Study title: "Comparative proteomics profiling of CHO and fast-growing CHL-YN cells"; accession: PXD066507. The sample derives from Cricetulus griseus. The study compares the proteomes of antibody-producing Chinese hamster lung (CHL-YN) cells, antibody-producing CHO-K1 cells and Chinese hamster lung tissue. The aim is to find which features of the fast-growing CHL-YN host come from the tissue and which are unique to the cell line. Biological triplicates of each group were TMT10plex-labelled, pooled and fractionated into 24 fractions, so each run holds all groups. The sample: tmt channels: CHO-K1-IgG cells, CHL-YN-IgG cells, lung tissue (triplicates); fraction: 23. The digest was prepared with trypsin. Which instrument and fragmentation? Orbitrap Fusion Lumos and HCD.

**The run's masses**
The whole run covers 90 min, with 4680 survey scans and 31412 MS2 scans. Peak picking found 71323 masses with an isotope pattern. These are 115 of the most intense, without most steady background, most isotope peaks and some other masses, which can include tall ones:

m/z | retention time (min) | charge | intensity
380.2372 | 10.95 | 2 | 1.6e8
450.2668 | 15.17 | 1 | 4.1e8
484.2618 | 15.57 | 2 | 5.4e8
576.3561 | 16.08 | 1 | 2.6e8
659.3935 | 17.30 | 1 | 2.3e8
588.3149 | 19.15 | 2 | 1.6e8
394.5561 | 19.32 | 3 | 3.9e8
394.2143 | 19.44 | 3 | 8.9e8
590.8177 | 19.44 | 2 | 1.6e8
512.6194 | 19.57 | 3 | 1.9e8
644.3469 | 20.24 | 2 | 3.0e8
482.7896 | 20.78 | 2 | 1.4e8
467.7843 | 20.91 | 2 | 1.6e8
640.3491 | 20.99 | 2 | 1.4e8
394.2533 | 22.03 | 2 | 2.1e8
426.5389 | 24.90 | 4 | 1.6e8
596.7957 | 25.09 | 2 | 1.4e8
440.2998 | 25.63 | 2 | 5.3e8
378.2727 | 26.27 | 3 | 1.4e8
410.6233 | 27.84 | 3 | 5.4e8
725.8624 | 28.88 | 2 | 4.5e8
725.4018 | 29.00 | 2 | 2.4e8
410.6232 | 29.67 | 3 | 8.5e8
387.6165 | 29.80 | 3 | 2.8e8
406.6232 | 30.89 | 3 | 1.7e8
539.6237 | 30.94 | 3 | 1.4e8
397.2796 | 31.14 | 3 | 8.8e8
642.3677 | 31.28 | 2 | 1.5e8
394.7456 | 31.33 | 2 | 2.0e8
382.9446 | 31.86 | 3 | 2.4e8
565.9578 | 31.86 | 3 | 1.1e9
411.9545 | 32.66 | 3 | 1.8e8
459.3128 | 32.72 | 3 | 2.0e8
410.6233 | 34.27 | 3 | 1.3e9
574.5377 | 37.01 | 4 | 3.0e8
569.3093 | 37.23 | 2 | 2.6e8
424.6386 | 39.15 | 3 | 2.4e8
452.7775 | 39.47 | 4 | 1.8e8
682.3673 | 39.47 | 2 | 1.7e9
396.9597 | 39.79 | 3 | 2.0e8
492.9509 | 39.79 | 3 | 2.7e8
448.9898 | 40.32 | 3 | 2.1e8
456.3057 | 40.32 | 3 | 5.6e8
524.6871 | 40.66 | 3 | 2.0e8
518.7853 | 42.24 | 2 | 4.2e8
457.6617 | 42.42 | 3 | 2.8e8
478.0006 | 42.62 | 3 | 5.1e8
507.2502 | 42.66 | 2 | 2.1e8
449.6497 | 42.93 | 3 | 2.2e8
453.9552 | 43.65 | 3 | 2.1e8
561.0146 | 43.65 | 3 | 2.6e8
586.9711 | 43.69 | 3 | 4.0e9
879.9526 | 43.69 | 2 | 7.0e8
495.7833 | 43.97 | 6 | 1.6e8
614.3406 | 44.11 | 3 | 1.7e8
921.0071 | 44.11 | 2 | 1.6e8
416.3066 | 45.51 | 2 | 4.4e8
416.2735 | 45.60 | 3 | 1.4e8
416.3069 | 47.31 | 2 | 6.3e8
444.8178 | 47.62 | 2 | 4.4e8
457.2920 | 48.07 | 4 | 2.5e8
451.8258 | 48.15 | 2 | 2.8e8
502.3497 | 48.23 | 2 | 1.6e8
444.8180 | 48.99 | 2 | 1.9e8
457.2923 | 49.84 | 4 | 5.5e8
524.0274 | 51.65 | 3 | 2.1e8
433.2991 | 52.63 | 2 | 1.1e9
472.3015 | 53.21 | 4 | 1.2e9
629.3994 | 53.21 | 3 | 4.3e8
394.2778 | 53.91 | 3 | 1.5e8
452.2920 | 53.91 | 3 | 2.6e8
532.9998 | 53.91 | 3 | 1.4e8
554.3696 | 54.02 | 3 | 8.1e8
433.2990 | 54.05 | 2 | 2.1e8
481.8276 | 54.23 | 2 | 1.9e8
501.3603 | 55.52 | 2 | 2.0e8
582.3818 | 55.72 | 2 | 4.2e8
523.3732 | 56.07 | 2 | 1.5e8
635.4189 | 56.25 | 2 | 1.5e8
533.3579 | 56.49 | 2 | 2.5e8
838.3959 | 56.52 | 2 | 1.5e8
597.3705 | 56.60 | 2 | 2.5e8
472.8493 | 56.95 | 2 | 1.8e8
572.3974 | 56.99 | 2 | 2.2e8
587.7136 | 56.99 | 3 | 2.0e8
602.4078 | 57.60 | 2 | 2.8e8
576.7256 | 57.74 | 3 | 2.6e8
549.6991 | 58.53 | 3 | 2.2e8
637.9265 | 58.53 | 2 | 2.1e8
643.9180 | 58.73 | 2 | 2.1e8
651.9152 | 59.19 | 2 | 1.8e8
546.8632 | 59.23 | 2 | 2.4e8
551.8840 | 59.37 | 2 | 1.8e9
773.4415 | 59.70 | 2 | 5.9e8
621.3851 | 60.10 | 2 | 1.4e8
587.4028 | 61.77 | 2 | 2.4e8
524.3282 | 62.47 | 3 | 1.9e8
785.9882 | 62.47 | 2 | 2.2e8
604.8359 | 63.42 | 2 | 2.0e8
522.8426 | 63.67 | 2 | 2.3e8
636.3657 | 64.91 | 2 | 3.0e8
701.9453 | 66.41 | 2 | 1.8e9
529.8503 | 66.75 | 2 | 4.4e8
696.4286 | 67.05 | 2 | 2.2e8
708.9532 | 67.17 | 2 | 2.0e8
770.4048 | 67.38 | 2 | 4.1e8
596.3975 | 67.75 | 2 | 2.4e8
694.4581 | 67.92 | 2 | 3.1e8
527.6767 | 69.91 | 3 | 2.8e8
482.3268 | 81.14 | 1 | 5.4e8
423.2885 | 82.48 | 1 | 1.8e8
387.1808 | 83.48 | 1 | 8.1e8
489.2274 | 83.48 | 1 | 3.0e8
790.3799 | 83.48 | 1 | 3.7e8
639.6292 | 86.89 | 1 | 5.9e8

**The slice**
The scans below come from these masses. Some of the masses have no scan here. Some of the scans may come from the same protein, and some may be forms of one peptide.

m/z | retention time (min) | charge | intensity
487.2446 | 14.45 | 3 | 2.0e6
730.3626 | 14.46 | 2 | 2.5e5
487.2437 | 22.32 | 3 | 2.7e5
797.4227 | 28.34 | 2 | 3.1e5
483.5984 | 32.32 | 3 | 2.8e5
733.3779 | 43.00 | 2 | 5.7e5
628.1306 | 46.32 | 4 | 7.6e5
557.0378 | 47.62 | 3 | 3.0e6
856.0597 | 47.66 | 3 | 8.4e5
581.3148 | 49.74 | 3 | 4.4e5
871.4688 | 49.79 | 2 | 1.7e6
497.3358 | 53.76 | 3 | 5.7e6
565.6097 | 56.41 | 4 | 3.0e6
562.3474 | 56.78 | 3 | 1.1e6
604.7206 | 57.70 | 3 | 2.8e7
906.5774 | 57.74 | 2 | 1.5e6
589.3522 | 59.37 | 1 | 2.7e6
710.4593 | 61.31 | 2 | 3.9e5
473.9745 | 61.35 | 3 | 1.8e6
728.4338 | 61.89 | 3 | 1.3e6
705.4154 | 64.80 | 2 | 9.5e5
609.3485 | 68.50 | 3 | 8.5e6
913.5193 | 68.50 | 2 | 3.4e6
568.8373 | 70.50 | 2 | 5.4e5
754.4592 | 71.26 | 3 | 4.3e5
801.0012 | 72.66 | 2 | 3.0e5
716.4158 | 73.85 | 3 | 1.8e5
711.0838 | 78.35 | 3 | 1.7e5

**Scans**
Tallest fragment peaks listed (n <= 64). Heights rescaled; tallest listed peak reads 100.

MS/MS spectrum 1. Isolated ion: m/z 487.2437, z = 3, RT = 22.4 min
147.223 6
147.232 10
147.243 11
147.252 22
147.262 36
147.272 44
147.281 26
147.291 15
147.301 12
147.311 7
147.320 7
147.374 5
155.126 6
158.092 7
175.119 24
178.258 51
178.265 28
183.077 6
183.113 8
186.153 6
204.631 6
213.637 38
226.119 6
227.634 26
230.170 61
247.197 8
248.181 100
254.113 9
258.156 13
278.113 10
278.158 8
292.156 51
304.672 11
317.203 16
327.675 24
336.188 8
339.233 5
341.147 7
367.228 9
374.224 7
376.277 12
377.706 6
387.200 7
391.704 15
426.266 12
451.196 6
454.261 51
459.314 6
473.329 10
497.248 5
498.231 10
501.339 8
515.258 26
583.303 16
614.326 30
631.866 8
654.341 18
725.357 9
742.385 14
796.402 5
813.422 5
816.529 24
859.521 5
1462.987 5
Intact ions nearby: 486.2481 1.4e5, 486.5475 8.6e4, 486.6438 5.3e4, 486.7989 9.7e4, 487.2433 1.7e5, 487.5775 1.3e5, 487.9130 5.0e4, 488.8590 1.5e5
Call: [TMT6plex]-SHEAQVQEM[Oxidation]R (high)
Protein: Centrosomal protein 20 (H671_1g2067, A0A061IK64)
Annotation: 158.092 y1-NH3, 175.119 y1, 227.634 b2 2+, 230.170 whole tag, 258.156 y2-CH4SO, 292.156 b3 2+, 317.203 b1, 327.675 b4 2+, 387.200 y3-CH4SO, 391.704 b5 2+, 426.266 a2, 451.196 y3, 454.261 b2, 515.258 y4-CH4SO, 583.303 b3, 614.326 y5-CH4SO, 654.341 b4, 742.385 y6-CH4SO, 813.422 y7-CH4SO

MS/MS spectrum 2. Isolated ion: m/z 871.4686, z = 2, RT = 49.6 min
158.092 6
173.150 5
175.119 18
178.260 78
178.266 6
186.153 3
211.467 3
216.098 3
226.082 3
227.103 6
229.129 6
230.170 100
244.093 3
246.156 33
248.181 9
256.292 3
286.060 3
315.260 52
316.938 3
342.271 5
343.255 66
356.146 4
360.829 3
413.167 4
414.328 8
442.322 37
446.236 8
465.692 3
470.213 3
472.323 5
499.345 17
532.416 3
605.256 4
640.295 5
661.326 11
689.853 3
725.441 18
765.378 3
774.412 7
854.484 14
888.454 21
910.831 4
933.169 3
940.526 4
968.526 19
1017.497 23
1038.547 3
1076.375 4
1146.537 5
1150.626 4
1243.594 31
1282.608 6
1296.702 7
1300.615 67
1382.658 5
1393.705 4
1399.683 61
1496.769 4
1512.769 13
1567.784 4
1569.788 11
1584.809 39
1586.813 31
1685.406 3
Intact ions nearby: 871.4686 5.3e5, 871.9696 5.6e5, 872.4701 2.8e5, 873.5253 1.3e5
Call: [TMT6plex]-IVGPEENLSQAEAR (high)
Protein: Procollagen-lysine,2-oxoglutarate 5-dioxygenase 2 (Plod2, A0A8C2N5H0)
Annotation: 158.092 y1-NH3, 175.119 y1, 216.098 int(SQ), 226.082 int(EN-H2O), 227.103 int(PE), 229.129 y2-NH3, 230.170 whole tag, 244.093 int(EN), 246.156 y2, 315.260 a1, 343.255 b1, 356.146 int(PEE), 413.167 int(GPEE), 414.328 a2, 442.322 b2, 446.236 y4, 499.345 b3, 661.326 y6, 725.441 b5, 774.412 y7, 854.484 b6, 888.454 y8, 940.526 a7, 968.526 b7, 1017.497 y9, 1146.537 y10, 1150.626 b9-H2O, 1243.594 y11, 1282.608 y12-H2O, 1296.702 b10, 1300.615 y12, 1382.658 y13-NH3, 1399.683 y13, 1496.769 b12

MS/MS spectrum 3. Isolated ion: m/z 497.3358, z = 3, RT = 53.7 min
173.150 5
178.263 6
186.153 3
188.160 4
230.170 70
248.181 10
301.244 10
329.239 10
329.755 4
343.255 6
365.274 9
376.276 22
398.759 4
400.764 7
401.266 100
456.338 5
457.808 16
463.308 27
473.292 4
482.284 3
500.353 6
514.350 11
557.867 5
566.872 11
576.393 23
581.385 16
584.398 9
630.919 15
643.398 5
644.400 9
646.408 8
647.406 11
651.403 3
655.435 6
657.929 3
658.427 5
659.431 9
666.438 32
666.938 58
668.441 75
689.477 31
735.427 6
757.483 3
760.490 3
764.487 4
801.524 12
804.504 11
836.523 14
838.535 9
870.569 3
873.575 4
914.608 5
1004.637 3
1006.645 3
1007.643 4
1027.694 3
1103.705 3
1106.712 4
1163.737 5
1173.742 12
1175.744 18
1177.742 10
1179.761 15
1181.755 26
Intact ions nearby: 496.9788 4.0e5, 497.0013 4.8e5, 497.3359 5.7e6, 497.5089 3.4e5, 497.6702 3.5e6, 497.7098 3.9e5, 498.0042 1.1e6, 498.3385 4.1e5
Call: [TMT6plex]-VK[TMT6plex]DILSK[TMT6plex] (medium); else [TMT6plex]-VK[TMT6plex]DLISK[TMT6plex] (very low)
Protein: LOW QUALITY PROTEIN: protein FAM98B isoform X2 (Fam98b, A0A9J7JLZ0)
Annotation (best match): 230.170 whole tag, 301.244 a1, 329.239 b1, 376.276 y1, 401.266 b3 2+, 457.808 b4 2+, 463.308 y2, 514.350 b5 2+, 557.867 b6 2+, 576.393 y3, 581.385 y6 2+, 689.477 y4, 801.524 b3, 804.504 y5, 914.608 b4, 1027.694 b5

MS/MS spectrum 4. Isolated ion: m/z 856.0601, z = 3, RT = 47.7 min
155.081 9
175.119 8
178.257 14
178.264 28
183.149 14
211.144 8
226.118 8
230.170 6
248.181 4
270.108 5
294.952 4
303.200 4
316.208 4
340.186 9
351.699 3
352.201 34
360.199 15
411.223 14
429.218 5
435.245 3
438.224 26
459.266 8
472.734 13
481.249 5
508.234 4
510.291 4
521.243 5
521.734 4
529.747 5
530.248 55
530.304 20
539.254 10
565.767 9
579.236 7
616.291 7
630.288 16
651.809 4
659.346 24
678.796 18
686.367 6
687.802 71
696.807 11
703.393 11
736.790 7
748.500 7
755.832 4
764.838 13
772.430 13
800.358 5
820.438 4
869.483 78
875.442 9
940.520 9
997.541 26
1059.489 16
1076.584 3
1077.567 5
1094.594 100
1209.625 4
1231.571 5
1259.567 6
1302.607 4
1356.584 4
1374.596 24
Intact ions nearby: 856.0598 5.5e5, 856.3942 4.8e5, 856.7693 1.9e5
Call: [TMT6plex]-TRTDGDS[Phospho]DAEDPGAPLEAVGAGR (high)
Protein: Peter pan homolog (LOC100772531, A0A8C2M7D9)
Annotation: 155.081 int(PG), 175.119 y1, 183.149 int(PL-CO), 211.144 int(PL), 226.118 int(PGA), 230.170 whole tag, 270.108 int(DPG), 340.186 int(PLE), 352.201 b4 2+, 360.199 y4, 411.223 int(APLE), 429.218 b6-H2O 2+, 435.245 y9 2+, 438.224 b6 2+, 459.266 y5, 472.734 b7-H3PO4 2+, 510.291 int(PLEAV), 530.248 b8-H3PO4 2+, 530.304 y6, 565.767 b9-H3PO4 2+, 579.236 b8 2+, 630.288 b10-H3PO4 2+, 659.346 y7, 686.367 b4-NH3, 687.802 b11-H3PO4 2+, 703.393 b4, 736.790 b11 2+, 764.838 b13-H3PO4 2+, 772.430 y8, 800.358 b14-H3PO4 2+, 869.483 y9, 875.442 b6, 940.520 y10, 997.541 y11, 1059.489 b8-H3PO4, 1076.584 y12-H2O, 1077.567 y12-NH3, 1094.594 y12, 1209.625 y13, 1259.567 b10-H3PO4, 1374.596 b11-H3PO4

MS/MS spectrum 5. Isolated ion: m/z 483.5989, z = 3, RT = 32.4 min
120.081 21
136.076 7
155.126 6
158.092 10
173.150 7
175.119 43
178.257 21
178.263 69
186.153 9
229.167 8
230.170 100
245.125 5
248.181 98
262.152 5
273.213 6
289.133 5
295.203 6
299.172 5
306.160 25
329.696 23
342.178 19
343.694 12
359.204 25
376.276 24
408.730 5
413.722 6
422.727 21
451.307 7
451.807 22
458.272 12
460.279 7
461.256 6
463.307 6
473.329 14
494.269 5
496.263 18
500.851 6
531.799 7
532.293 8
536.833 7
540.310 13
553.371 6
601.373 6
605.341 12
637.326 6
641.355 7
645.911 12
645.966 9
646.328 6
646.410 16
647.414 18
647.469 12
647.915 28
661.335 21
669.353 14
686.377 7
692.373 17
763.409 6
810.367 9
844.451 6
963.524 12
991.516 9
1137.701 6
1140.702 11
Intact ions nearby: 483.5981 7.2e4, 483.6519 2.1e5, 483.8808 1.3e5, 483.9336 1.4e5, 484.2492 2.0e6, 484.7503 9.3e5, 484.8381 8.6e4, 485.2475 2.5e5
Call: [TMT6plex]-RGNEASFVPSR (high)
Protein: Centrosomal protein 20 (H671_1g2067, A0A061IK64)
Annotation: 120.081 imm F, 158.092 y1-NH3, 175.119 y1, 230.170 whole tag, 245.125 y2-NH3, 262.152 y2, 342.178 y3-NH3, 343.694 b4 2+, 359.204 y3, 413.722 b6-H2O 2+, 422.727 b6 2+, 458.272 y4, 496.263 b7 2+, 540.310 b3-NH3, 605.341 y5, 669.353 b4-NH3, 686.377 b4, 692.373 y6, 763.409 y7, 844.451 b6, 963.524 a7, 991.516 b7

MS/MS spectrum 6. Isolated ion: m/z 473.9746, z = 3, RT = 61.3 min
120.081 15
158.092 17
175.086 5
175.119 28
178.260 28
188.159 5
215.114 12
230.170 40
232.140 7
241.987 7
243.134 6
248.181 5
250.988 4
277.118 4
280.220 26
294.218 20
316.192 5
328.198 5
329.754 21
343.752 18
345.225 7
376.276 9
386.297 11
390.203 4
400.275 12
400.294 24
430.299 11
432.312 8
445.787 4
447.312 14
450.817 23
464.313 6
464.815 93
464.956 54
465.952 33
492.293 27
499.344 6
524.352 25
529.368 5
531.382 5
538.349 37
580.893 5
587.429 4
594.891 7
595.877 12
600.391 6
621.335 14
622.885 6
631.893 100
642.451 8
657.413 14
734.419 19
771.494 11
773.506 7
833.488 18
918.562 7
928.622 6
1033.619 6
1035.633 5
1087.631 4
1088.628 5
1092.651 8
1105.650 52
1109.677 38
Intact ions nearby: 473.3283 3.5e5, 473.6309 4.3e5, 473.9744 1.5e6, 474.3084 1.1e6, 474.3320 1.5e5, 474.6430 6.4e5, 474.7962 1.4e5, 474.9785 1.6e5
Call: [TMT6plex]-K[TMT6plex]VLEFLGR (high)
Protein: Sulfotransferase (H671_3g10659, A0A061I6K0)
Annotation: 120.081 imm F, 158.092 y1-NH3, 175.119 y1, 215.114 y2-NH3, 230.170 whole tag, 232.140 y2, 294.218 b1 2+, 328.198 y3-NH3, 343.752 b2 2+, 345.225 y3, 390.203 int(LEF), 400.294 b3 2+, 464.815 b4 2+, 492.293 y4, 538.349 b5 2+, 587.429 b1, 594.891 b6 2+, 621.335 y5, 734.419 y6, 833.488 y7, 928.622 b4

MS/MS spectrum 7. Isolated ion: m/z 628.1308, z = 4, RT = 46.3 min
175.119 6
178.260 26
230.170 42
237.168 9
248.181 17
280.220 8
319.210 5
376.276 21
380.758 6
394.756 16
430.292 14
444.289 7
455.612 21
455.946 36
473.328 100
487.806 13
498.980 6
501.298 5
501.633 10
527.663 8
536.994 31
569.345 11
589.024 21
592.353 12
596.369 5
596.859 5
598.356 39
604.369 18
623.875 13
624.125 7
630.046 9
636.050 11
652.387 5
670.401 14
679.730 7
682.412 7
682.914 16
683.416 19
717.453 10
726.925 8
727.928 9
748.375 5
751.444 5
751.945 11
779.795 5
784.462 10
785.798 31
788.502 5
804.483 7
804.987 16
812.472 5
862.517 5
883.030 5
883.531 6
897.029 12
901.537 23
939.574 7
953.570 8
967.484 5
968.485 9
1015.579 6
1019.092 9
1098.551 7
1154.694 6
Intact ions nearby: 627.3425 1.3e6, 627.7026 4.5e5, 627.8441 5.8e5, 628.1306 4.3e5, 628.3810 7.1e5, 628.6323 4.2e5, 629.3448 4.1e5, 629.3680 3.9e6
Call: [TMT6plex]-K[TMT6plex]SNVSYK[TMT6plex]NPSLMPK[TMT6plex] (high)
Protein: FACT complex subunit (Supt16h, A0A8C2M120)
Annotation: 230.170 whole tag, 237.168 y2 2+, 376.276 y1, 394.756 b3 2+, 444.289 b4 2+, 473.328 y2, 487.806 b5 2+, 498.980 b7 3+, 536.994 b8 3+, 598.356 b10 3+, 604.369 y3, 623.875 precursor-NH3 4+, 624.125 precursor-NH3 4+ iso1, 636.050 b11 3+, 679.730 b12 3+, 717.453 y4, 788.502 b3, 804.483 y5, 804.987 b8 2+, 883.531 y6-H2O, 897.029 b10 2+, 901.537 y6, 953.570 b11 2+, 1015.579 y7, 1019.092 b12 2+

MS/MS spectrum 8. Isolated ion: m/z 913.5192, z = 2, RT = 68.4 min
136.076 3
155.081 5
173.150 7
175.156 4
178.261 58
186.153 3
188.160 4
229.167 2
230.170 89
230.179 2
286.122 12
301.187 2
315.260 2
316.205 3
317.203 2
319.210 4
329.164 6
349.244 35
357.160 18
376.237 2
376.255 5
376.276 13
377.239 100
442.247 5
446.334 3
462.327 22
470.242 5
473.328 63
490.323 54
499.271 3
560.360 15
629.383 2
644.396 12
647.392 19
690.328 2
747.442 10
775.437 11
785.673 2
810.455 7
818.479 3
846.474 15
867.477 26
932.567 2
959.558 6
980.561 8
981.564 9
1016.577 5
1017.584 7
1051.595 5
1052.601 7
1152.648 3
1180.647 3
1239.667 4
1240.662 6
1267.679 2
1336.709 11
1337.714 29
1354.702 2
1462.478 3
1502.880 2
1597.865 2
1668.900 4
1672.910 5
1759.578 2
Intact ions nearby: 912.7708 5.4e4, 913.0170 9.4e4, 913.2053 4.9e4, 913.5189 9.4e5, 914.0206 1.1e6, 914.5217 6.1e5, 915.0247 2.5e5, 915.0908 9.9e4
Call: [TMT6plex]-FLPGMAIGYSSPK[TMT6plex] (high)
Protein: Exosome complex component 10 (H671_2g6267, A0A061IDI5)
Annotation: 136.076 imm Y, 155.081 int(PG), 230.170 whole tag, 286.122 int(PGM), 349.244 a1, 357.160 int(PGMA), 376.276 y1, 377.239 b1, 462.327 a2, 470.242 int(PGMAI), 473.328 y2, 490.323 b2, 560.360 y3, 629.383 y4-H2O, 644.396 b4, 647.392 y4, 747.442 a5, 775.437 b5, 810.455 y5, 818.479 a6, 846.474 b6, 867.477 y6, 959.558 b7, 980.561 y7, 981.564 y7 iso1, 1016.577 b8, 1051.595 y8, 1239.667 y10, 1336.709 y11

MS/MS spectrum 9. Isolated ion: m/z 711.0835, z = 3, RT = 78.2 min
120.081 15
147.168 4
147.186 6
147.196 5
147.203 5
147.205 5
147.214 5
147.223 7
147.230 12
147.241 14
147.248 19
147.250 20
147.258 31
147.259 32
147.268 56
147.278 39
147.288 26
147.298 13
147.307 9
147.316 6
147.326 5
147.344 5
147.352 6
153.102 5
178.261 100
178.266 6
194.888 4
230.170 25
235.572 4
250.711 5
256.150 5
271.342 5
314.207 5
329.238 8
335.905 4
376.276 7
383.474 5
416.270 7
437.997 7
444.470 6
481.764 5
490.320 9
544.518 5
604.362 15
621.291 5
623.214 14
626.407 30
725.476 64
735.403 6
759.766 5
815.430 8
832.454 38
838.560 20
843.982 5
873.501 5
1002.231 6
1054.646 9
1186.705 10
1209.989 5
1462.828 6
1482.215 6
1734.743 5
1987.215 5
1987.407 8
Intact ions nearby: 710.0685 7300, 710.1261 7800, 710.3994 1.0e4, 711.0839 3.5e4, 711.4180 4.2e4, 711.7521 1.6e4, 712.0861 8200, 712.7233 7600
Call: [TMT6plex]-VSPLVLFSNLPMNNK[TMT6plex] (high)
Protein: Ashwin (CUNH2orf49, G3H5P0)
Annotation: 120.081 imm F, 230.170 whole tag, 329.238 b1, 376.276 y1, 416.270 b2, 490.320 y2, 604.362 y3, 626.407 b4, 725.476 b5, 735.403 y4, 815.430 y5-NH3, 832.454 y5, 838.560 b6, 1054.646 b8-H2O, 1186.705 b9

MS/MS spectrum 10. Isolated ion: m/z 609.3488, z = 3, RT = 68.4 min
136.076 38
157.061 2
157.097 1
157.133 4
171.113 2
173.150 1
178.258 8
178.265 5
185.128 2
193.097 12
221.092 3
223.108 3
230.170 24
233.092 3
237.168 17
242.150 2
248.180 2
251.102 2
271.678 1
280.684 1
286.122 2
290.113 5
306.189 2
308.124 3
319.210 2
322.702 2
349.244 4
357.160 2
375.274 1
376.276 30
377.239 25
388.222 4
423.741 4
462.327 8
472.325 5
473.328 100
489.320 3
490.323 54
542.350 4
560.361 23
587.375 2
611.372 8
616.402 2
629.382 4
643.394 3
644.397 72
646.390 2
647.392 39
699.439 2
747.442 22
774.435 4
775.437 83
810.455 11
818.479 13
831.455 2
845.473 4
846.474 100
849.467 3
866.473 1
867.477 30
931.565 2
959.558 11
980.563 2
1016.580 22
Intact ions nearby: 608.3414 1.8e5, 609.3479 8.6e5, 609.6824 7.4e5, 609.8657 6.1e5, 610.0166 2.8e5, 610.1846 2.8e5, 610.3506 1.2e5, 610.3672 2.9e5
Same neutral mass as scan 8, in a different charge state and at about the same time. The peaks in common include scan 8's b8, y1, y2, y3, y4, y5, y6 and y7.
Call: [TMT6plex]-FLPGMAIGYSSPK[TMT6plex] (high)
Protein: Exosome complex component 10 (H671_2g6267, A0A061IDI5)
Annotation: 136.076 imm Y, 157.133 int(AI-CO), 171.113 int(IG), 185.128 int(AI), 193.097 int(GY-CO), 221.092 int(GY), 223.108 int(YS-CO), 230.170 whole tag, 233.092 int(YS-H2O), 237.168 y2 2+, 242.150 int(AIG), 251.102 int(YS), 271.678 y3-H2O 2+, 280.684 y3 2+, 286.122 int(PGM), 290.113 int(GYS-H2O), 308.124 int(GYS), 349.244 a1, 357.160 int(PGMA), 376.276 y1, 377.239 b1, 462.327 a2, 473.328 y2, 490.323 b2, 542.350 y3-H2O, 560.361 y3, 587.375 b3, 616.402 a4, 629.382 y4-H2O, 644.397 b4, 647.392 y4, 747.442 a5, 775.437 b5, 810.455 y5, 818.479 a6, 846.474 b6, 849.467 y6-H2O, 867.477 y6, 931.565 a7, 959.558 b7, 980.563 y7, 1016.580 b8

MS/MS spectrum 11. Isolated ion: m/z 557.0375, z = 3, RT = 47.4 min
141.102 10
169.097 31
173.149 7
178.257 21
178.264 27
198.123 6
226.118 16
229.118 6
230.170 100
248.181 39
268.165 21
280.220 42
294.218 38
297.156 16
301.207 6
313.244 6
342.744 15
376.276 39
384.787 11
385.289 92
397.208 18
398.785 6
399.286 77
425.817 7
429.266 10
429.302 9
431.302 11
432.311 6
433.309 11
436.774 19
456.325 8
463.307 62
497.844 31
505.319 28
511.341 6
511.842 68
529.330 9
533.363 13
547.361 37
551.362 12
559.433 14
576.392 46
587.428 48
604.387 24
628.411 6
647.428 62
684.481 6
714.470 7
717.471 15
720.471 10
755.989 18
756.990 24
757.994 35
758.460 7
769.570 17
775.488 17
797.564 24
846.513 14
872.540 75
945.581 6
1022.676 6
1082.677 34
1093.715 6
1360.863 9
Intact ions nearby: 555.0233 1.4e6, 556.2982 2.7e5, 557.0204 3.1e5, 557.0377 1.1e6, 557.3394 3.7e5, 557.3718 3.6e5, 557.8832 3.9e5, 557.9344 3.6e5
Call: [TMT6plex]-K[TMT6plex]PLPQALSK[TMT6plex] (high)
Protein: Exosome complex component 10 (H671_2g6267, A0A061IDI5)
Annotation: 198.123 int(PQ-CO), 226.118 int(PQ), 230.170 whole tag, 294.218 b1 2+, 297.156 int(PQA), 342.744 b2 2+, 376.276 y1, 399.286 b3 2+, 436.774 y6 2+, 463.307 y2, 511.842 b5 2+, 547.361 b6 2+, 551.362 precursor-NH3 3+, 559.433 a1, 576.392 y3, 587.428 b1, 647.428 y4, 684.481 b2, 758.460 y5-NH3, 769.570 a3, 775.488 y5, 797.564 b3, 872.540 y6, 1022.676 b5, 1082.677 y8, 1093.715 b6

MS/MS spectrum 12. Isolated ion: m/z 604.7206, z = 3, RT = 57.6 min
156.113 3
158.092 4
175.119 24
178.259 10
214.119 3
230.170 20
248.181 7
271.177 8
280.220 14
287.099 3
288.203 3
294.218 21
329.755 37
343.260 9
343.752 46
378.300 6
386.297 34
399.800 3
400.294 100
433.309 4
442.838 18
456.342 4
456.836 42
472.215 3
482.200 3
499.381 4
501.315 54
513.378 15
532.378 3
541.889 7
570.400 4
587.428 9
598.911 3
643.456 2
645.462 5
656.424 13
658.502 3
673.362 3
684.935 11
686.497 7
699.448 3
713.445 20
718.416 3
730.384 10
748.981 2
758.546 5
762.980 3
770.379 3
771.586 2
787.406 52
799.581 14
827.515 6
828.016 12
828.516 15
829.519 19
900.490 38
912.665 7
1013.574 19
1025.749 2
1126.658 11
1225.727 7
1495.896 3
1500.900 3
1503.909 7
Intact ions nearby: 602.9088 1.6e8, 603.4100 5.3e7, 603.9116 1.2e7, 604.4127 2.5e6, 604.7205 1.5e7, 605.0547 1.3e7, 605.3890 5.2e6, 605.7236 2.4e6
Call: [TMT6plex]-K[TMT6plex]VLIIGGGDGGVLR (high)
Protein: Exosome complex component 10 (H671_2g6267, A0A061IDI5)
Annotation: 158.092 y1-NH3, 175.119 y1, 214.119 int(GGV), 230.170 whole tag, 271.177 y2-NH3, 287.099 int(GGGD), 288.203 y2, 294.218 b1 2+, 343.752 b2 2+, 400.294 b3 2+, 456.836 b4 2+, 501.315 y5, 513.378 b5 2+, 541.889 b6 2+, 570.400 b7 2+, 587.428 b1, 598.911 b8 2+, 656.424 b9 2+, 658.502 a2, 673.362 y7, 684.935 b10 2+, 686.497 b2, 713.445 b11 2+, 730.384 y8, 762.980 b12 2+, 770.379 y9-NH3, 771.586 a3, 787.406 y9, 799.581 b3, 900.490 y10, 912.665 b4, 1013.574 y11, 1025.749 b5, 1126.658 y12, 1225.727 y13

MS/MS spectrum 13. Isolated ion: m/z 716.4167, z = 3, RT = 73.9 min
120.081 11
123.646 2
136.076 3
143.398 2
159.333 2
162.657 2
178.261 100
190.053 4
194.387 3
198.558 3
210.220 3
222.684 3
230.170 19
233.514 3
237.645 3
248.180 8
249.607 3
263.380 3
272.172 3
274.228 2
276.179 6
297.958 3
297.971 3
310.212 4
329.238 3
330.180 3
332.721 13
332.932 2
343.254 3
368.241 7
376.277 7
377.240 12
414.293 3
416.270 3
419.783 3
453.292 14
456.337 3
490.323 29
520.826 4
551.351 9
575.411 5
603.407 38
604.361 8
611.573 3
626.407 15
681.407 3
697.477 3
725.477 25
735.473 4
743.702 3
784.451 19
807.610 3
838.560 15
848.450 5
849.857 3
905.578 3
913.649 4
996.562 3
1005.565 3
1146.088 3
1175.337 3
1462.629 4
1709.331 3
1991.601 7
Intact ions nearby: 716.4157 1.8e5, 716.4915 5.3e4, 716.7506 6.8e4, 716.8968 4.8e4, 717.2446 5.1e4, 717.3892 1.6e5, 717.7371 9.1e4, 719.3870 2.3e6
Relative to scan 9, the neutral mass is about 16.00 Da heavier. Recurring here: scan 9's b1, b2, b4, b5, b6, y1, y2 and y3. Moved by the same mass: that scan's y5 to 848.450.
Call: [TMT6plex]-VSPLVLFSNLPM[Oxidation]NNK[TMT6plex] (high)
Protein: Ashwin (CUNH2orf49, G3H5P0)
Annotation: 120.081 imm F, 230.170 whole tag, 310.212 int(PLV), 329.238 b1, 376.277 y1, 416.270 b2, 490.323 y2, 604.361 y3, 626.407 b4, 697.477 a5, 725.477 b5, 784.451 y5-CH4SO, 838.560 b6, 848.450 y5

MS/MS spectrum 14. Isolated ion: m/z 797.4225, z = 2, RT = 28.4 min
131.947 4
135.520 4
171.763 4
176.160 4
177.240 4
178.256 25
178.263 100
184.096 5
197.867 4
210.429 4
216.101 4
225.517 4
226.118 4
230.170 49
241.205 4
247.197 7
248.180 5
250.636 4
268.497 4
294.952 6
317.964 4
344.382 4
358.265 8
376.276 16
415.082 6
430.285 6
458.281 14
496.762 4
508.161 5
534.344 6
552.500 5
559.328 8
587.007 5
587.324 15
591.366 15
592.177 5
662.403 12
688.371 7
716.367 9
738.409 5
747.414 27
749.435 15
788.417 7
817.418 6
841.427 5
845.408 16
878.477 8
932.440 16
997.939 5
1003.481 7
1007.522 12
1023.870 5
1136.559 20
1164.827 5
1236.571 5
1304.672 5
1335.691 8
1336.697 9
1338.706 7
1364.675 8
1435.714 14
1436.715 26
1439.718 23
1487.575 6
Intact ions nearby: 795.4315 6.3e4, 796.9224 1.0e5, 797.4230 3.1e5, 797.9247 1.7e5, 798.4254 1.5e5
Call: [TMT6plex]-K[Succinyl]EEESAGGTK[TMT6plex] (fairly high)
Protein: NEDD8-conjugating enzyme UBC12 (Ube2m, A0A8C2M8G9)
Annotation: 230.170 whole tag, 358.265 y1-H2O, 376.276 y1, 430.285 a1, 458.281 b1, 534.344 y3, 559.328 a2, 587.324 b2, 591.366 y4, 662.403 y5, 688.371 a3, 716.367 b3, 749.435 y6, 788.417 precursor-H2O 2+, 817.418 a4, 845.408 b4, 878.477 y7, 932.440 b5, 1003.481 b6, 1007.522 y8, 1136.559 y9

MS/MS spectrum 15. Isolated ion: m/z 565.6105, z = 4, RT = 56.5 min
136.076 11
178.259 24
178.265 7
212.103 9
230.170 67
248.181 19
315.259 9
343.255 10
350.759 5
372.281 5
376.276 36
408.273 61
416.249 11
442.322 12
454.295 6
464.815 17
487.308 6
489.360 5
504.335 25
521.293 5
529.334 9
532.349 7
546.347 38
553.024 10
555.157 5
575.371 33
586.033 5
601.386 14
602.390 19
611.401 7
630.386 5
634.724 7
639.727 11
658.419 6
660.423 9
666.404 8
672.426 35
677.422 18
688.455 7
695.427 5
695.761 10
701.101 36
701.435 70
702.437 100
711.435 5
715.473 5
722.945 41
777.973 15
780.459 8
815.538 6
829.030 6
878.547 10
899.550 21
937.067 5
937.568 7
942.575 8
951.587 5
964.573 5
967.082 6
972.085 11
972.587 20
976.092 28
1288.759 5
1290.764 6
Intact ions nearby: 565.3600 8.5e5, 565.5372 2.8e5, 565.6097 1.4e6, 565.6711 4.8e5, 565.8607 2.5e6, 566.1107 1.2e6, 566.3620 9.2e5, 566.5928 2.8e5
Call: [TMT6plex]-LK[TMT6plex]DLYIRPNIAQK[TMT6plex] (high)
Protein: FACT complex subunit (Supt16h, A0A8C2M120)
Annotation: 136.076 imm Y, 212.103 int(PN), 230.170 whole tag, 315.259 a1, 343.255 b1, 350.759 b2 2+, 376.276 y1, 408.273 b3 2+, 454.295 b7 3+, 464.815 b4 2+, 487.308 y2-NH3, 504.335 y2, 546.347 b5 2+, 575.371 y3, 586.033 b11 3+, 639.727 y12 3+, 666.404 y9 2+, 672.426 b7-NH3 2+, 688.455 y4, 722.945 y10 2+, 777.973 b9-NH3 2+, 780.459 y11 2+, 815.538 b3, 878.547 b11 2+, 899.550 y6, 942.575 b12 2+

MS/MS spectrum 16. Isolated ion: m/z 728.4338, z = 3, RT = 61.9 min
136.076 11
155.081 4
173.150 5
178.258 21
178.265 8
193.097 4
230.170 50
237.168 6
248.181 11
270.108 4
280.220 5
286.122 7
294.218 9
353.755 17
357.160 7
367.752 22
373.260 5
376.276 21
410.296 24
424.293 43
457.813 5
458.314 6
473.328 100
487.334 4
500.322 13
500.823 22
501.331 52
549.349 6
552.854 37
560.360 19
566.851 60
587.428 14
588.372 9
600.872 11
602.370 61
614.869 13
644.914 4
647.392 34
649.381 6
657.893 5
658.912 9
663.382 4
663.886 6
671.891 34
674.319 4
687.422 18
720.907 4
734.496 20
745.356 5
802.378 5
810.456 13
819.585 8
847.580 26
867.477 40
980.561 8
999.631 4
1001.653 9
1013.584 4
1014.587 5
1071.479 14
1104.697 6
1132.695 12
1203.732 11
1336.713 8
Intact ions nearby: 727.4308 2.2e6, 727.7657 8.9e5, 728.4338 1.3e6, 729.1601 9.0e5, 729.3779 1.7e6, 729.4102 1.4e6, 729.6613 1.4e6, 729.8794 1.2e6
Relative to scan 10, this peptide measures about 357.26 Da heavier. The peaks in common include scan 10's y1, y2, y2 2+, y3, y4, y5, y6 and y7. Moved by the same mass: scan 10's b1 to 734.496 (b2 here), b2 to 847.580 (b3 here), b4 to 1001.653 (b5 here), b5 to 1132.695 (b6 here), b6 to 1203.732 (b7 here).
Call: [TMT6plex]-K[TMT6plex]FLPGMAIGYSSPK[TMT6plex] (high)
Protein: Exosome complex component 10 (H671_2g6267, A0A061IDI5)
Annotation: 136.076 imm Y, 155.081 int(PG), 230.170 whole tag, 237.168 y2 2+, 286.122 int(PGM), 294.218 b1 2+, 357.160 int(PGMA), 367.752 b2 2+, 376.276 y1, 424.293 b3 2+, 473.328 y2, 501.331 b5 2+, 560.360 y3, 566.851 b6 2+, 587.428 b1, 602.370 b7 2+, 647.392 y4, 658.912 b8 2+, 687.422 b9 2+, 734.496 b2, 810.456 y5, 819.585 a3, 847.580 b3, 867.477 y6, 980.561 y7, 1001.653 b5, 1104.697 a6, 1132.695 b6, 1203.732 b7, 1336.713 y11

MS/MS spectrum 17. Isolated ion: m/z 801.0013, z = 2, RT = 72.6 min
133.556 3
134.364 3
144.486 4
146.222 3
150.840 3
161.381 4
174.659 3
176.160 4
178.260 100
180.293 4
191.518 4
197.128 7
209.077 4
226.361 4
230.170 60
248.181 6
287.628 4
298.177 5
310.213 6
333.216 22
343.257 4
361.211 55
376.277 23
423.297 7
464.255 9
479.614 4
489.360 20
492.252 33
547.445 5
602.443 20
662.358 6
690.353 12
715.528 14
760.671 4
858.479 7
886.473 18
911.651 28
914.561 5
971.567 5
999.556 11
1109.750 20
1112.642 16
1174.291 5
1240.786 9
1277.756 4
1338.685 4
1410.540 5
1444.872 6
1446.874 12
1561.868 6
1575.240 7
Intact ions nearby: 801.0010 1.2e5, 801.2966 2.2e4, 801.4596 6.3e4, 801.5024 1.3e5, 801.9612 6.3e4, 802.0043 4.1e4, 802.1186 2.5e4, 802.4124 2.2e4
Call: [TMT6plex]-MMPTPVILLK[TMT6plex] (high)
Protein: T-complex protein 1 subunit eta (Cct7, A0A8C2LPX1)
Annotation: 197.128 int(PV), 230.170 whole tag, 298.177 int(TPV), 310.213 int(PVI), 333.216 a1, 361.211 b1, 376.277 y1, 423.297 int(PVIL), 464.255 a2, 489.360 y2, 492.252 b2, 602.443 y3, 662.358 a4, 690.353 b4, 715.528 y4, 858.479 a6, 886.473 b6, 911.651 y6, 971.567 a7, 999.556 b7, 1109.750 y8, 1112.642 b8, 1240.786 y9

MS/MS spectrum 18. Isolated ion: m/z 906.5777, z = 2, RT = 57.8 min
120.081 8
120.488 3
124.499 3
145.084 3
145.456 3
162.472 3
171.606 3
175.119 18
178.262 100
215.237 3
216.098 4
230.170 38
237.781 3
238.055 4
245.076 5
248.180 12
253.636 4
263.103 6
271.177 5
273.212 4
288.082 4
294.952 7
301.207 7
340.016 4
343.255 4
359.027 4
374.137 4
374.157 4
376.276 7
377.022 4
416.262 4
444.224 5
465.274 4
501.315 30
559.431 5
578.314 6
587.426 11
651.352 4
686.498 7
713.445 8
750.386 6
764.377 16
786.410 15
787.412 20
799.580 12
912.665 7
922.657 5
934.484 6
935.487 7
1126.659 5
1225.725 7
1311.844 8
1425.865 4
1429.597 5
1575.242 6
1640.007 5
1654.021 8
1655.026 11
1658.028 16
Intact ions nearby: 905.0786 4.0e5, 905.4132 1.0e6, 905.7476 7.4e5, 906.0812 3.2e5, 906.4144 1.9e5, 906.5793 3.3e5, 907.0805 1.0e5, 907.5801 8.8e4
Same neutral mass as scan 12, in a different charge state and at about the same time. Recurring here: scan 12's b3, b4, b11 2+, y1, y5, y9, y12 and y13.
Call: [TMT6plex]-K[TMT6plex]VLIIGGGDGGVLR (high)
Protein: Exosome complex component 10 (H671_2g6267, A0A061IDI5)
Annotation: 175.119 y1, 230.170 whole tag, 271.177 y2-NH3, 501.315 y5, 559.431 a1, 587.426 b1, 686.498 b2, 713.445 b11 2+, 787.412 y9, 799.580 b3, 912.665 b4, 1126.659 y12, 1225.725 y13, 1311.844 b9

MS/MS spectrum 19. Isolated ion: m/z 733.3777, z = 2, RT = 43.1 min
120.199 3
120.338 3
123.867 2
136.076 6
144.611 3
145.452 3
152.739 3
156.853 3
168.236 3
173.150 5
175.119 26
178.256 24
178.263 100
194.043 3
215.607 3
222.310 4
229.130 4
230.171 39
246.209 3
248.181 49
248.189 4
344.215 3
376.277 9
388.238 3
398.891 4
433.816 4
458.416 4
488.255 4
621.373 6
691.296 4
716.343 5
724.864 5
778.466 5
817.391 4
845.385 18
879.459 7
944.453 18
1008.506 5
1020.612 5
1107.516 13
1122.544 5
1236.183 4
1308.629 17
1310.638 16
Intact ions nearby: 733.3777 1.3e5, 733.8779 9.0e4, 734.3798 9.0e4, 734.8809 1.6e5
Call: [TMT6plex]-NNEEEVYLAR (high)
Protein: non-specific serine/threonine protein kinase (Nek1, G3H3C3)
Annotation: 136.076 imm Y, 175.119 y1, 229.130 y2-NH3, 230.171 whole tag, 344.215 b1, 621.373 y5, 716.343 b4, 724.864 precursor-NH3 2+, 817.391 a5, 845.385 b5, 879.459 y7, 944.453 b6, 1008.506 y8, 1107.516 b7, 1122.544 y9

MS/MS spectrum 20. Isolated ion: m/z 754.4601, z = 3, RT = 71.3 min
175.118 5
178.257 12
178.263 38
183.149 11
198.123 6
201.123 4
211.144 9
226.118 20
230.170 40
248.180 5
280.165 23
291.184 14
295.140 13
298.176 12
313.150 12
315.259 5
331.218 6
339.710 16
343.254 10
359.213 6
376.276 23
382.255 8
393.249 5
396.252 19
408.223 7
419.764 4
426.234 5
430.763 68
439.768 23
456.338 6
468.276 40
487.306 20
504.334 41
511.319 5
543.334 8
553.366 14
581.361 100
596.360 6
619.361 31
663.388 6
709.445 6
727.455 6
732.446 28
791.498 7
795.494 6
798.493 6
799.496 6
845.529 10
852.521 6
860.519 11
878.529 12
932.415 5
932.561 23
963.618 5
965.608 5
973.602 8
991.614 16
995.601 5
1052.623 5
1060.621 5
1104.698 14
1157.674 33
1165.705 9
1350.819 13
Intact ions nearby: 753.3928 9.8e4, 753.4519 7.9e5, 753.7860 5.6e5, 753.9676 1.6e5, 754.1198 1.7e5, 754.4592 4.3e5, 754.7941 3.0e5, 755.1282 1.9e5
Call: [TMT6plex]-THLPLSLLPQSLLDQK[TMT6plex] (high)
Protein: Sulfotransferase (H671_3g10659, A0A061I6K0)
Annotation: 183.149 int(LP-CO), 198.123 int(PQ-CO), 201.123 int(LS), 211.144 int(LP), 226.118 int(PQ), 230.170 whole tag, 280.165 int(PLS-H2O), 291.184 b3 2+, 295.140 int(PQS-H2O), 298.176 int(PLS), 313.150 int(PQS), 331.218 b1, 339.710 b4 2+, 376.276 y1, 396.252 b5 2+, 426.234 int(LPQS), 430.763 b6-H2O 2+, 439.768 b6 2+, 468.276 b2, 487.306 y2-NH3, 504.334 y2, 553.366 a3, 581.361 b3, 619.361 y3, 732.446 y4, 791.498 b5, 845.529 y5, 860.519 b6-H2O, 878.529 b6, 932.561 y6, 963.618 a7, 973.602 b7-H2O, 991.614 b7, 1060.621 y7, 1104.698 b8, 1157.674 y8
Probable co-eluting peptide: [TMT6plex]-ILGPANLLLAQR, charge 2, m/z 754.48; its peaks: 175.118 y1, 456.338 b2, 795.494 b6, 995.601 y9, 1052.623 y10, 1165.705 y11

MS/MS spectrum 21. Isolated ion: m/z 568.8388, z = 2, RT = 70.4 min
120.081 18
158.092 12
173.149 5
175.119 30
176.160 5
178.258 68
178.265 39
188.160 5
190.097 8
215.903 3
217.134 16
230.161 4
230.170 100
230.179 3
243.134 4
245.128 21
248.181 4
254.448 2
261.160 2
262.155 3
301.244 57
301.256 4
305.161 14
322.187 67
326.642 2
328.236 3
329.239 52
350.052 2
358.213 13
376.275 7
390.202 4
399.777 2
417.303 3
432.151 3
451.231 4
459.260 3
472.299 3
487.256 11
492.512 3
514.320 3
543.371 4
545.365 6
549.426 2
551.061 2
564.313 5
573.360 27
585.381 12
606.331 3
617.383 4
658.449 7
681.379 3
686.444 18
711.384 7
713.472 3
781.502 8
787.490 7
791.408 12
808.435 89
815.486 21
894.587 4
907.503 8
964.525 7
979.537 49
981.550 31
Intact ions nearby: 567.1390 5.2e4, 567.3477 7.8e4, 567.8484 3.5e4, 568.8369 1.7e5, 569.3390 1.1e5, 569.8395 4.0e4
Call: [TMT6plex]-VPFLEFR (high)
Protein: Sulfotransferase (H671_3g10659, A0A061I6K0)
Annotation: 120.081 imm F, 158.092 y1-NH3, 175.119 y1, 217.134 int(PF-CO), 230.170 whole tag, 243.134 int(LE), 245.128 int(PF), 261.160 int(FL), 301.244 a1, 305.161 y2-NH3, 322.187 y2, 329.239 b1, 358.213 int(PFL), 390.202 int(FLE), 451.231 y3, 487.256 int(PFLE), 545.365 a3, 564.313 y4, 573.360 b3, 658.449 a4, 686.444 b4, 711.384 y5, 787.490 a5, 791.408 y6-NH3, 808.435 y6, 815.486 b5

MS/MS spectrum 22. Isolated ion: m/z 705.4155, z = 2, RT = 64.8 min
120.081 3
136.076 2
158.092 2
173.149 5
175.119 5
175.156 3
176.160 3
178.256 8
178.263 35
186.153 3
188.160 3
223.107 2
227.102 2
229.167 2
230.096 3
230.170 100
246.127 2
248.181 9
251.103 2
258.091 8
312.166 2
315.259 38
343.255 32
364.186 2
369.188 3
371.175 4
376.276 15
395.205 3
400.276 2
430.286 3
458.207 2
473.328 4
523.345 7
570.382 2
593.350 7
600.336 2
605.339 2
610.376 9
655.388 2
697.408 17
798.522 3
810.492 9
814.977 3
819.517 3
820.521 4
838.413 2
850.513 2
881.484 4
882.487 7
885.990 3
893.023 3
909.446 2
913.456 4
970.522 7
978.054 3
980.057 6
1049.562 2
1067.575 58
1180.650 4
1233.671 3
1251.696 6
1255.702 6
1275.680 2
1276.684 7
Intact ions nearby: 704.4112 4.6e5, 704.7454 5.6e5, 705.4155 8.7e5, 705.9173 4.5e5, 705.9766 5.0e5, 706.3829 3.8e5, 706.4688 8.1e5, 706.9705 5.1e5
Call: [TMT6plex]-IPC[Carbamidomethyl]LSSFK[TMT6plex] (high)
Protein: Probable ATP-dependent RNA helicase DDX20 (Ddx20, A0A8C2QHV1)
Annotation: 120.081 imm F, 230.170 whole tag, 315.259 a1, 343.255 b1, 371.175 int(PC[Carbamidomethyl]L), 376.276 y1, 458.207 int(PC[Carbamidomethyl]LS), 523.345 y2, 593.350 y3-NH3, 600.336 b3, 610.376 y3, 697.408 y4, 810.492 y5, 970.522 y6, 1049.562 y7-H2O, 1067.575 y7

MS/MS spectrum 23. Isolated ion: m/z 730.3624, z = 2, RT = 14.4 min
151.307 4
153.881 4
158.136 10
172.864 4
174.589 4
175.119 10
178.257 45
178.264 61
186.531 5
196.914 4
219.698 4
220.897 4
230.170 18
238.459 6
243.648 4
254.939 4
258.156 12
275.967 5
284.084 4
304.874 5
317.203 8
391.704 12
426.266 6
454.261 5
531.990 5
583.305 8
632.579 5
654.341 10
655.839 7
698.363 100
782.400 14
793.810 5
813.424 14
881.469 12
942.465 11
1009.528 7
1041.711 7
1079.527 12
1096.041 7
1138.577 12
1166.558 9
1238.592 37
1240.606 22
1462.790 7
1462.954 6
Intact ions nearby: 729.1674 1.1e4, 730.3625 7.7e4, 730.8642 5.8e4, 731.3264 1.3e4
Same neutral mass as scan 1, in a different charge state, but 8 min earlier. The peaks in common include that scan's b1, b2, b3, b4, b5 2+ and y1.
Call: [TMT6plex]-SHEAQVQEM[Oxidation]R (high)
Protein: Centrosomal protein 20 (H671_1g2067, A0A061IK64)
Annotation: 175.119 y1, 230.170 whole tag, 258.156 y2-CH4SO, 317.203 b1, 391.704 b5 2+, 426.266 a2, 454.261 b2, 583.305 b3, 654.341 b4, 698.363 precursor-CH4SO 2+, 782.400 b5, 813.424 y7-CH4SO, 881.469 b6, 942.465 y8-CH4SO, 1009.528 b7, 1079.527 y9-CH4SO, 1138.577 b8

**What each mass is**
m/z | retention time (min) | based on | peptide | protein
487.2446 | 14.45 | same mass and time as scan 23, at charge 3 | [TMT6plex]-SHEAQVQEM[Oxidation]R | Centrosomal protein 20 (A0A061IK64)
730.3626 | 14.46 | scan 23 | [TMT6plex]-SHEAQVQEM[Oxidation]R | Centrosomal protein 20 (A0A061IK64)
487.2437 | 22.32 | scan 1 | [TMT6plex]-SHEAQVQEM[Oxidation]R | Centrosomal protein 20 (A0A061IK64)
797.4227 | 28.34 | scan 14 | [TMT6plex]-K[Succinyl]EEESAGGTK[TMT6plex] | Ube2m
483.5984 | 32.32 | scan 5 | [TMT6plex]-RGNEASFVPSR | Centrosomal protein 20 (A0A061IK64)
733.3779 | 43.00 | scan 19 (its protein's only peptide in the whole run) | [TMT6plex]-NNEEEVYLAR | Nek1 (rests on one peptide)
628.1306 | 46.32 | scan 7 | [TMT6plex]-K[TMT6plex]SNVSYK[TMT6plex]NPSLMPK[TMT6plex] | Supt16h
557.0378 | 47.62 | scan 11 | [TMT6plex]-K[TMT6plex]PLPQALSK[TMT6plex] | Exosome complex component 10 (A0A061IDI5)
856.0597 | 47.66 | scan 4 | [TMT6plex]-TRTDGDS[Phospho]DAEDPGAPLEAVGAGR | Peter pan homolog (A0A8C2M7D9)
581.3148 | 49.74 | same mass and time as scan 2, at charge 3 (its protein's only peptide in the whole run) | [TMT6plex]-IVGPEENLSQAEAR | Plod2 (rests on one peptide)
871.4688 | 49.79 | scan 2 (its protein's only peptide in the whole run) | [TMT6plex]-IVGPEENLSQAEAR | Plod2 (rests on one peptide)
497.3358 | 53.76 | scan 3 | [TMT6plex]-VK[TMT6plex]DILSK[TMT6plex] (I or L uncertain) | Fam98b
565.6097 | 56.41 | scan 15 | [TMT6plex]-LK[TMT6plex]DLYIRPNIAQK[TMT6plex] | Supt16h
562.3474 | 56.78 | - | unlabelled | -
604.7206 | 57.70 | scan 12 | [TMT6plex]-K[TMT6plex]VLIIGGGDGGVLR | Exosome complex component 10 (A0A061IDI5)
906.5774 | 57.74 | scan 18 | [TMT6plex]-K[TMT6plex]VLIIGGGDGGVLR | Exosome complex component 10 (A0A061IDI5)
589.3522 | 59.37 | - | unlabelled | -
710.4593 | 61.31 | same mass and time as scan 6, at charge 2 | [TMT6plex]-K[TMT6plex]VLEFLGR | Sulfotransferase (A0A061I6K0)
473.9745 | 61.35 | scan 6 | [TMT6plex]-K[TMT6plex]VLEFLGR | Sulfotransferase (A0A061I6K0)
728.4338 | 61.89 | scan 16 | [TMT6plex]-K[TMT6plex]FLPGMAIGYSSPK[TMT6plex] | Exosome complex component 10 (A0A061IDI5)
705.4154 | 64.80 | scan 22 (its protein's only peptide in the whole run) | [TMT6plex]-IPC[Carbamidomethyl]LSSFK[TMT6plex] | Ddx20 (rests on one peptide)
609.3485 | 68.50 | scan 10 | [TMT6plex]-FLPGMAIGYSSPK[TMT6plex] | Exosome complex component 10 (A0A061IDI5)
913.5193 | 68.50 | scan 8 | [TMT6plex]-FLPGMAIGYSSPK[TMT6plex] | Exosome complex component 10 (A0A061IDI5)
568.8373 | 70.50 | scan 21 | [TMT6plex]-VPFLEFR | Sulfotransferase (A0A061I6K0)
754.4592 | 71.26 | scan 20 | [TMT6plex]-THLPLSLLPQSLLDQK[TMT6plex] | Sulfotransferase (A0A061I6K0)
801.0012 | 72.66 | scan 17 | [TMT6plex]-MMPTPVILLK[TMT6plex] | Cct7
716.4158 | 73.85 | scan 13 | [TMT6plex]-VSPLVLFSNLPM[Oxidation]NNK[TMT6plex] | CUNH2orf49
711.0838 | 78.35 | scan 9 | [TMT6plex]-VSPLVLFSNLPMNNK[TMT6plex] | CUNH2orf49

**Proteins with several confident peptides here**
- Scans 1, 5 and 23: 2 peptides of Centrosomal protein 20 (H671_1g2067, A0A061IK64). These scans cover residues 1432-1441 and 2182-2192 of its 2224 residues.
- Scans 6, 20 and 21: 3 peptides of Sulfotransferase (H671_3g10659, A0A061I6K0). These scans cover residues 80-86, 108-123 and 207-214 of its 296 residues.
- Scans 7 and 15: 2 peptides of FACT complex subunit (Supt16h, A0A8C2M120). These scans cover residues 507-520 and 662-674 of its 1047 residues.
- Scans 8, 10, 11, 12, 16 and 18: 4 peptides of Exosome complex component 10 (H671_2g6267, A0A061IDI5). These scans cover residues 210-218, 926-939 and 965-978 of its 1165 residues.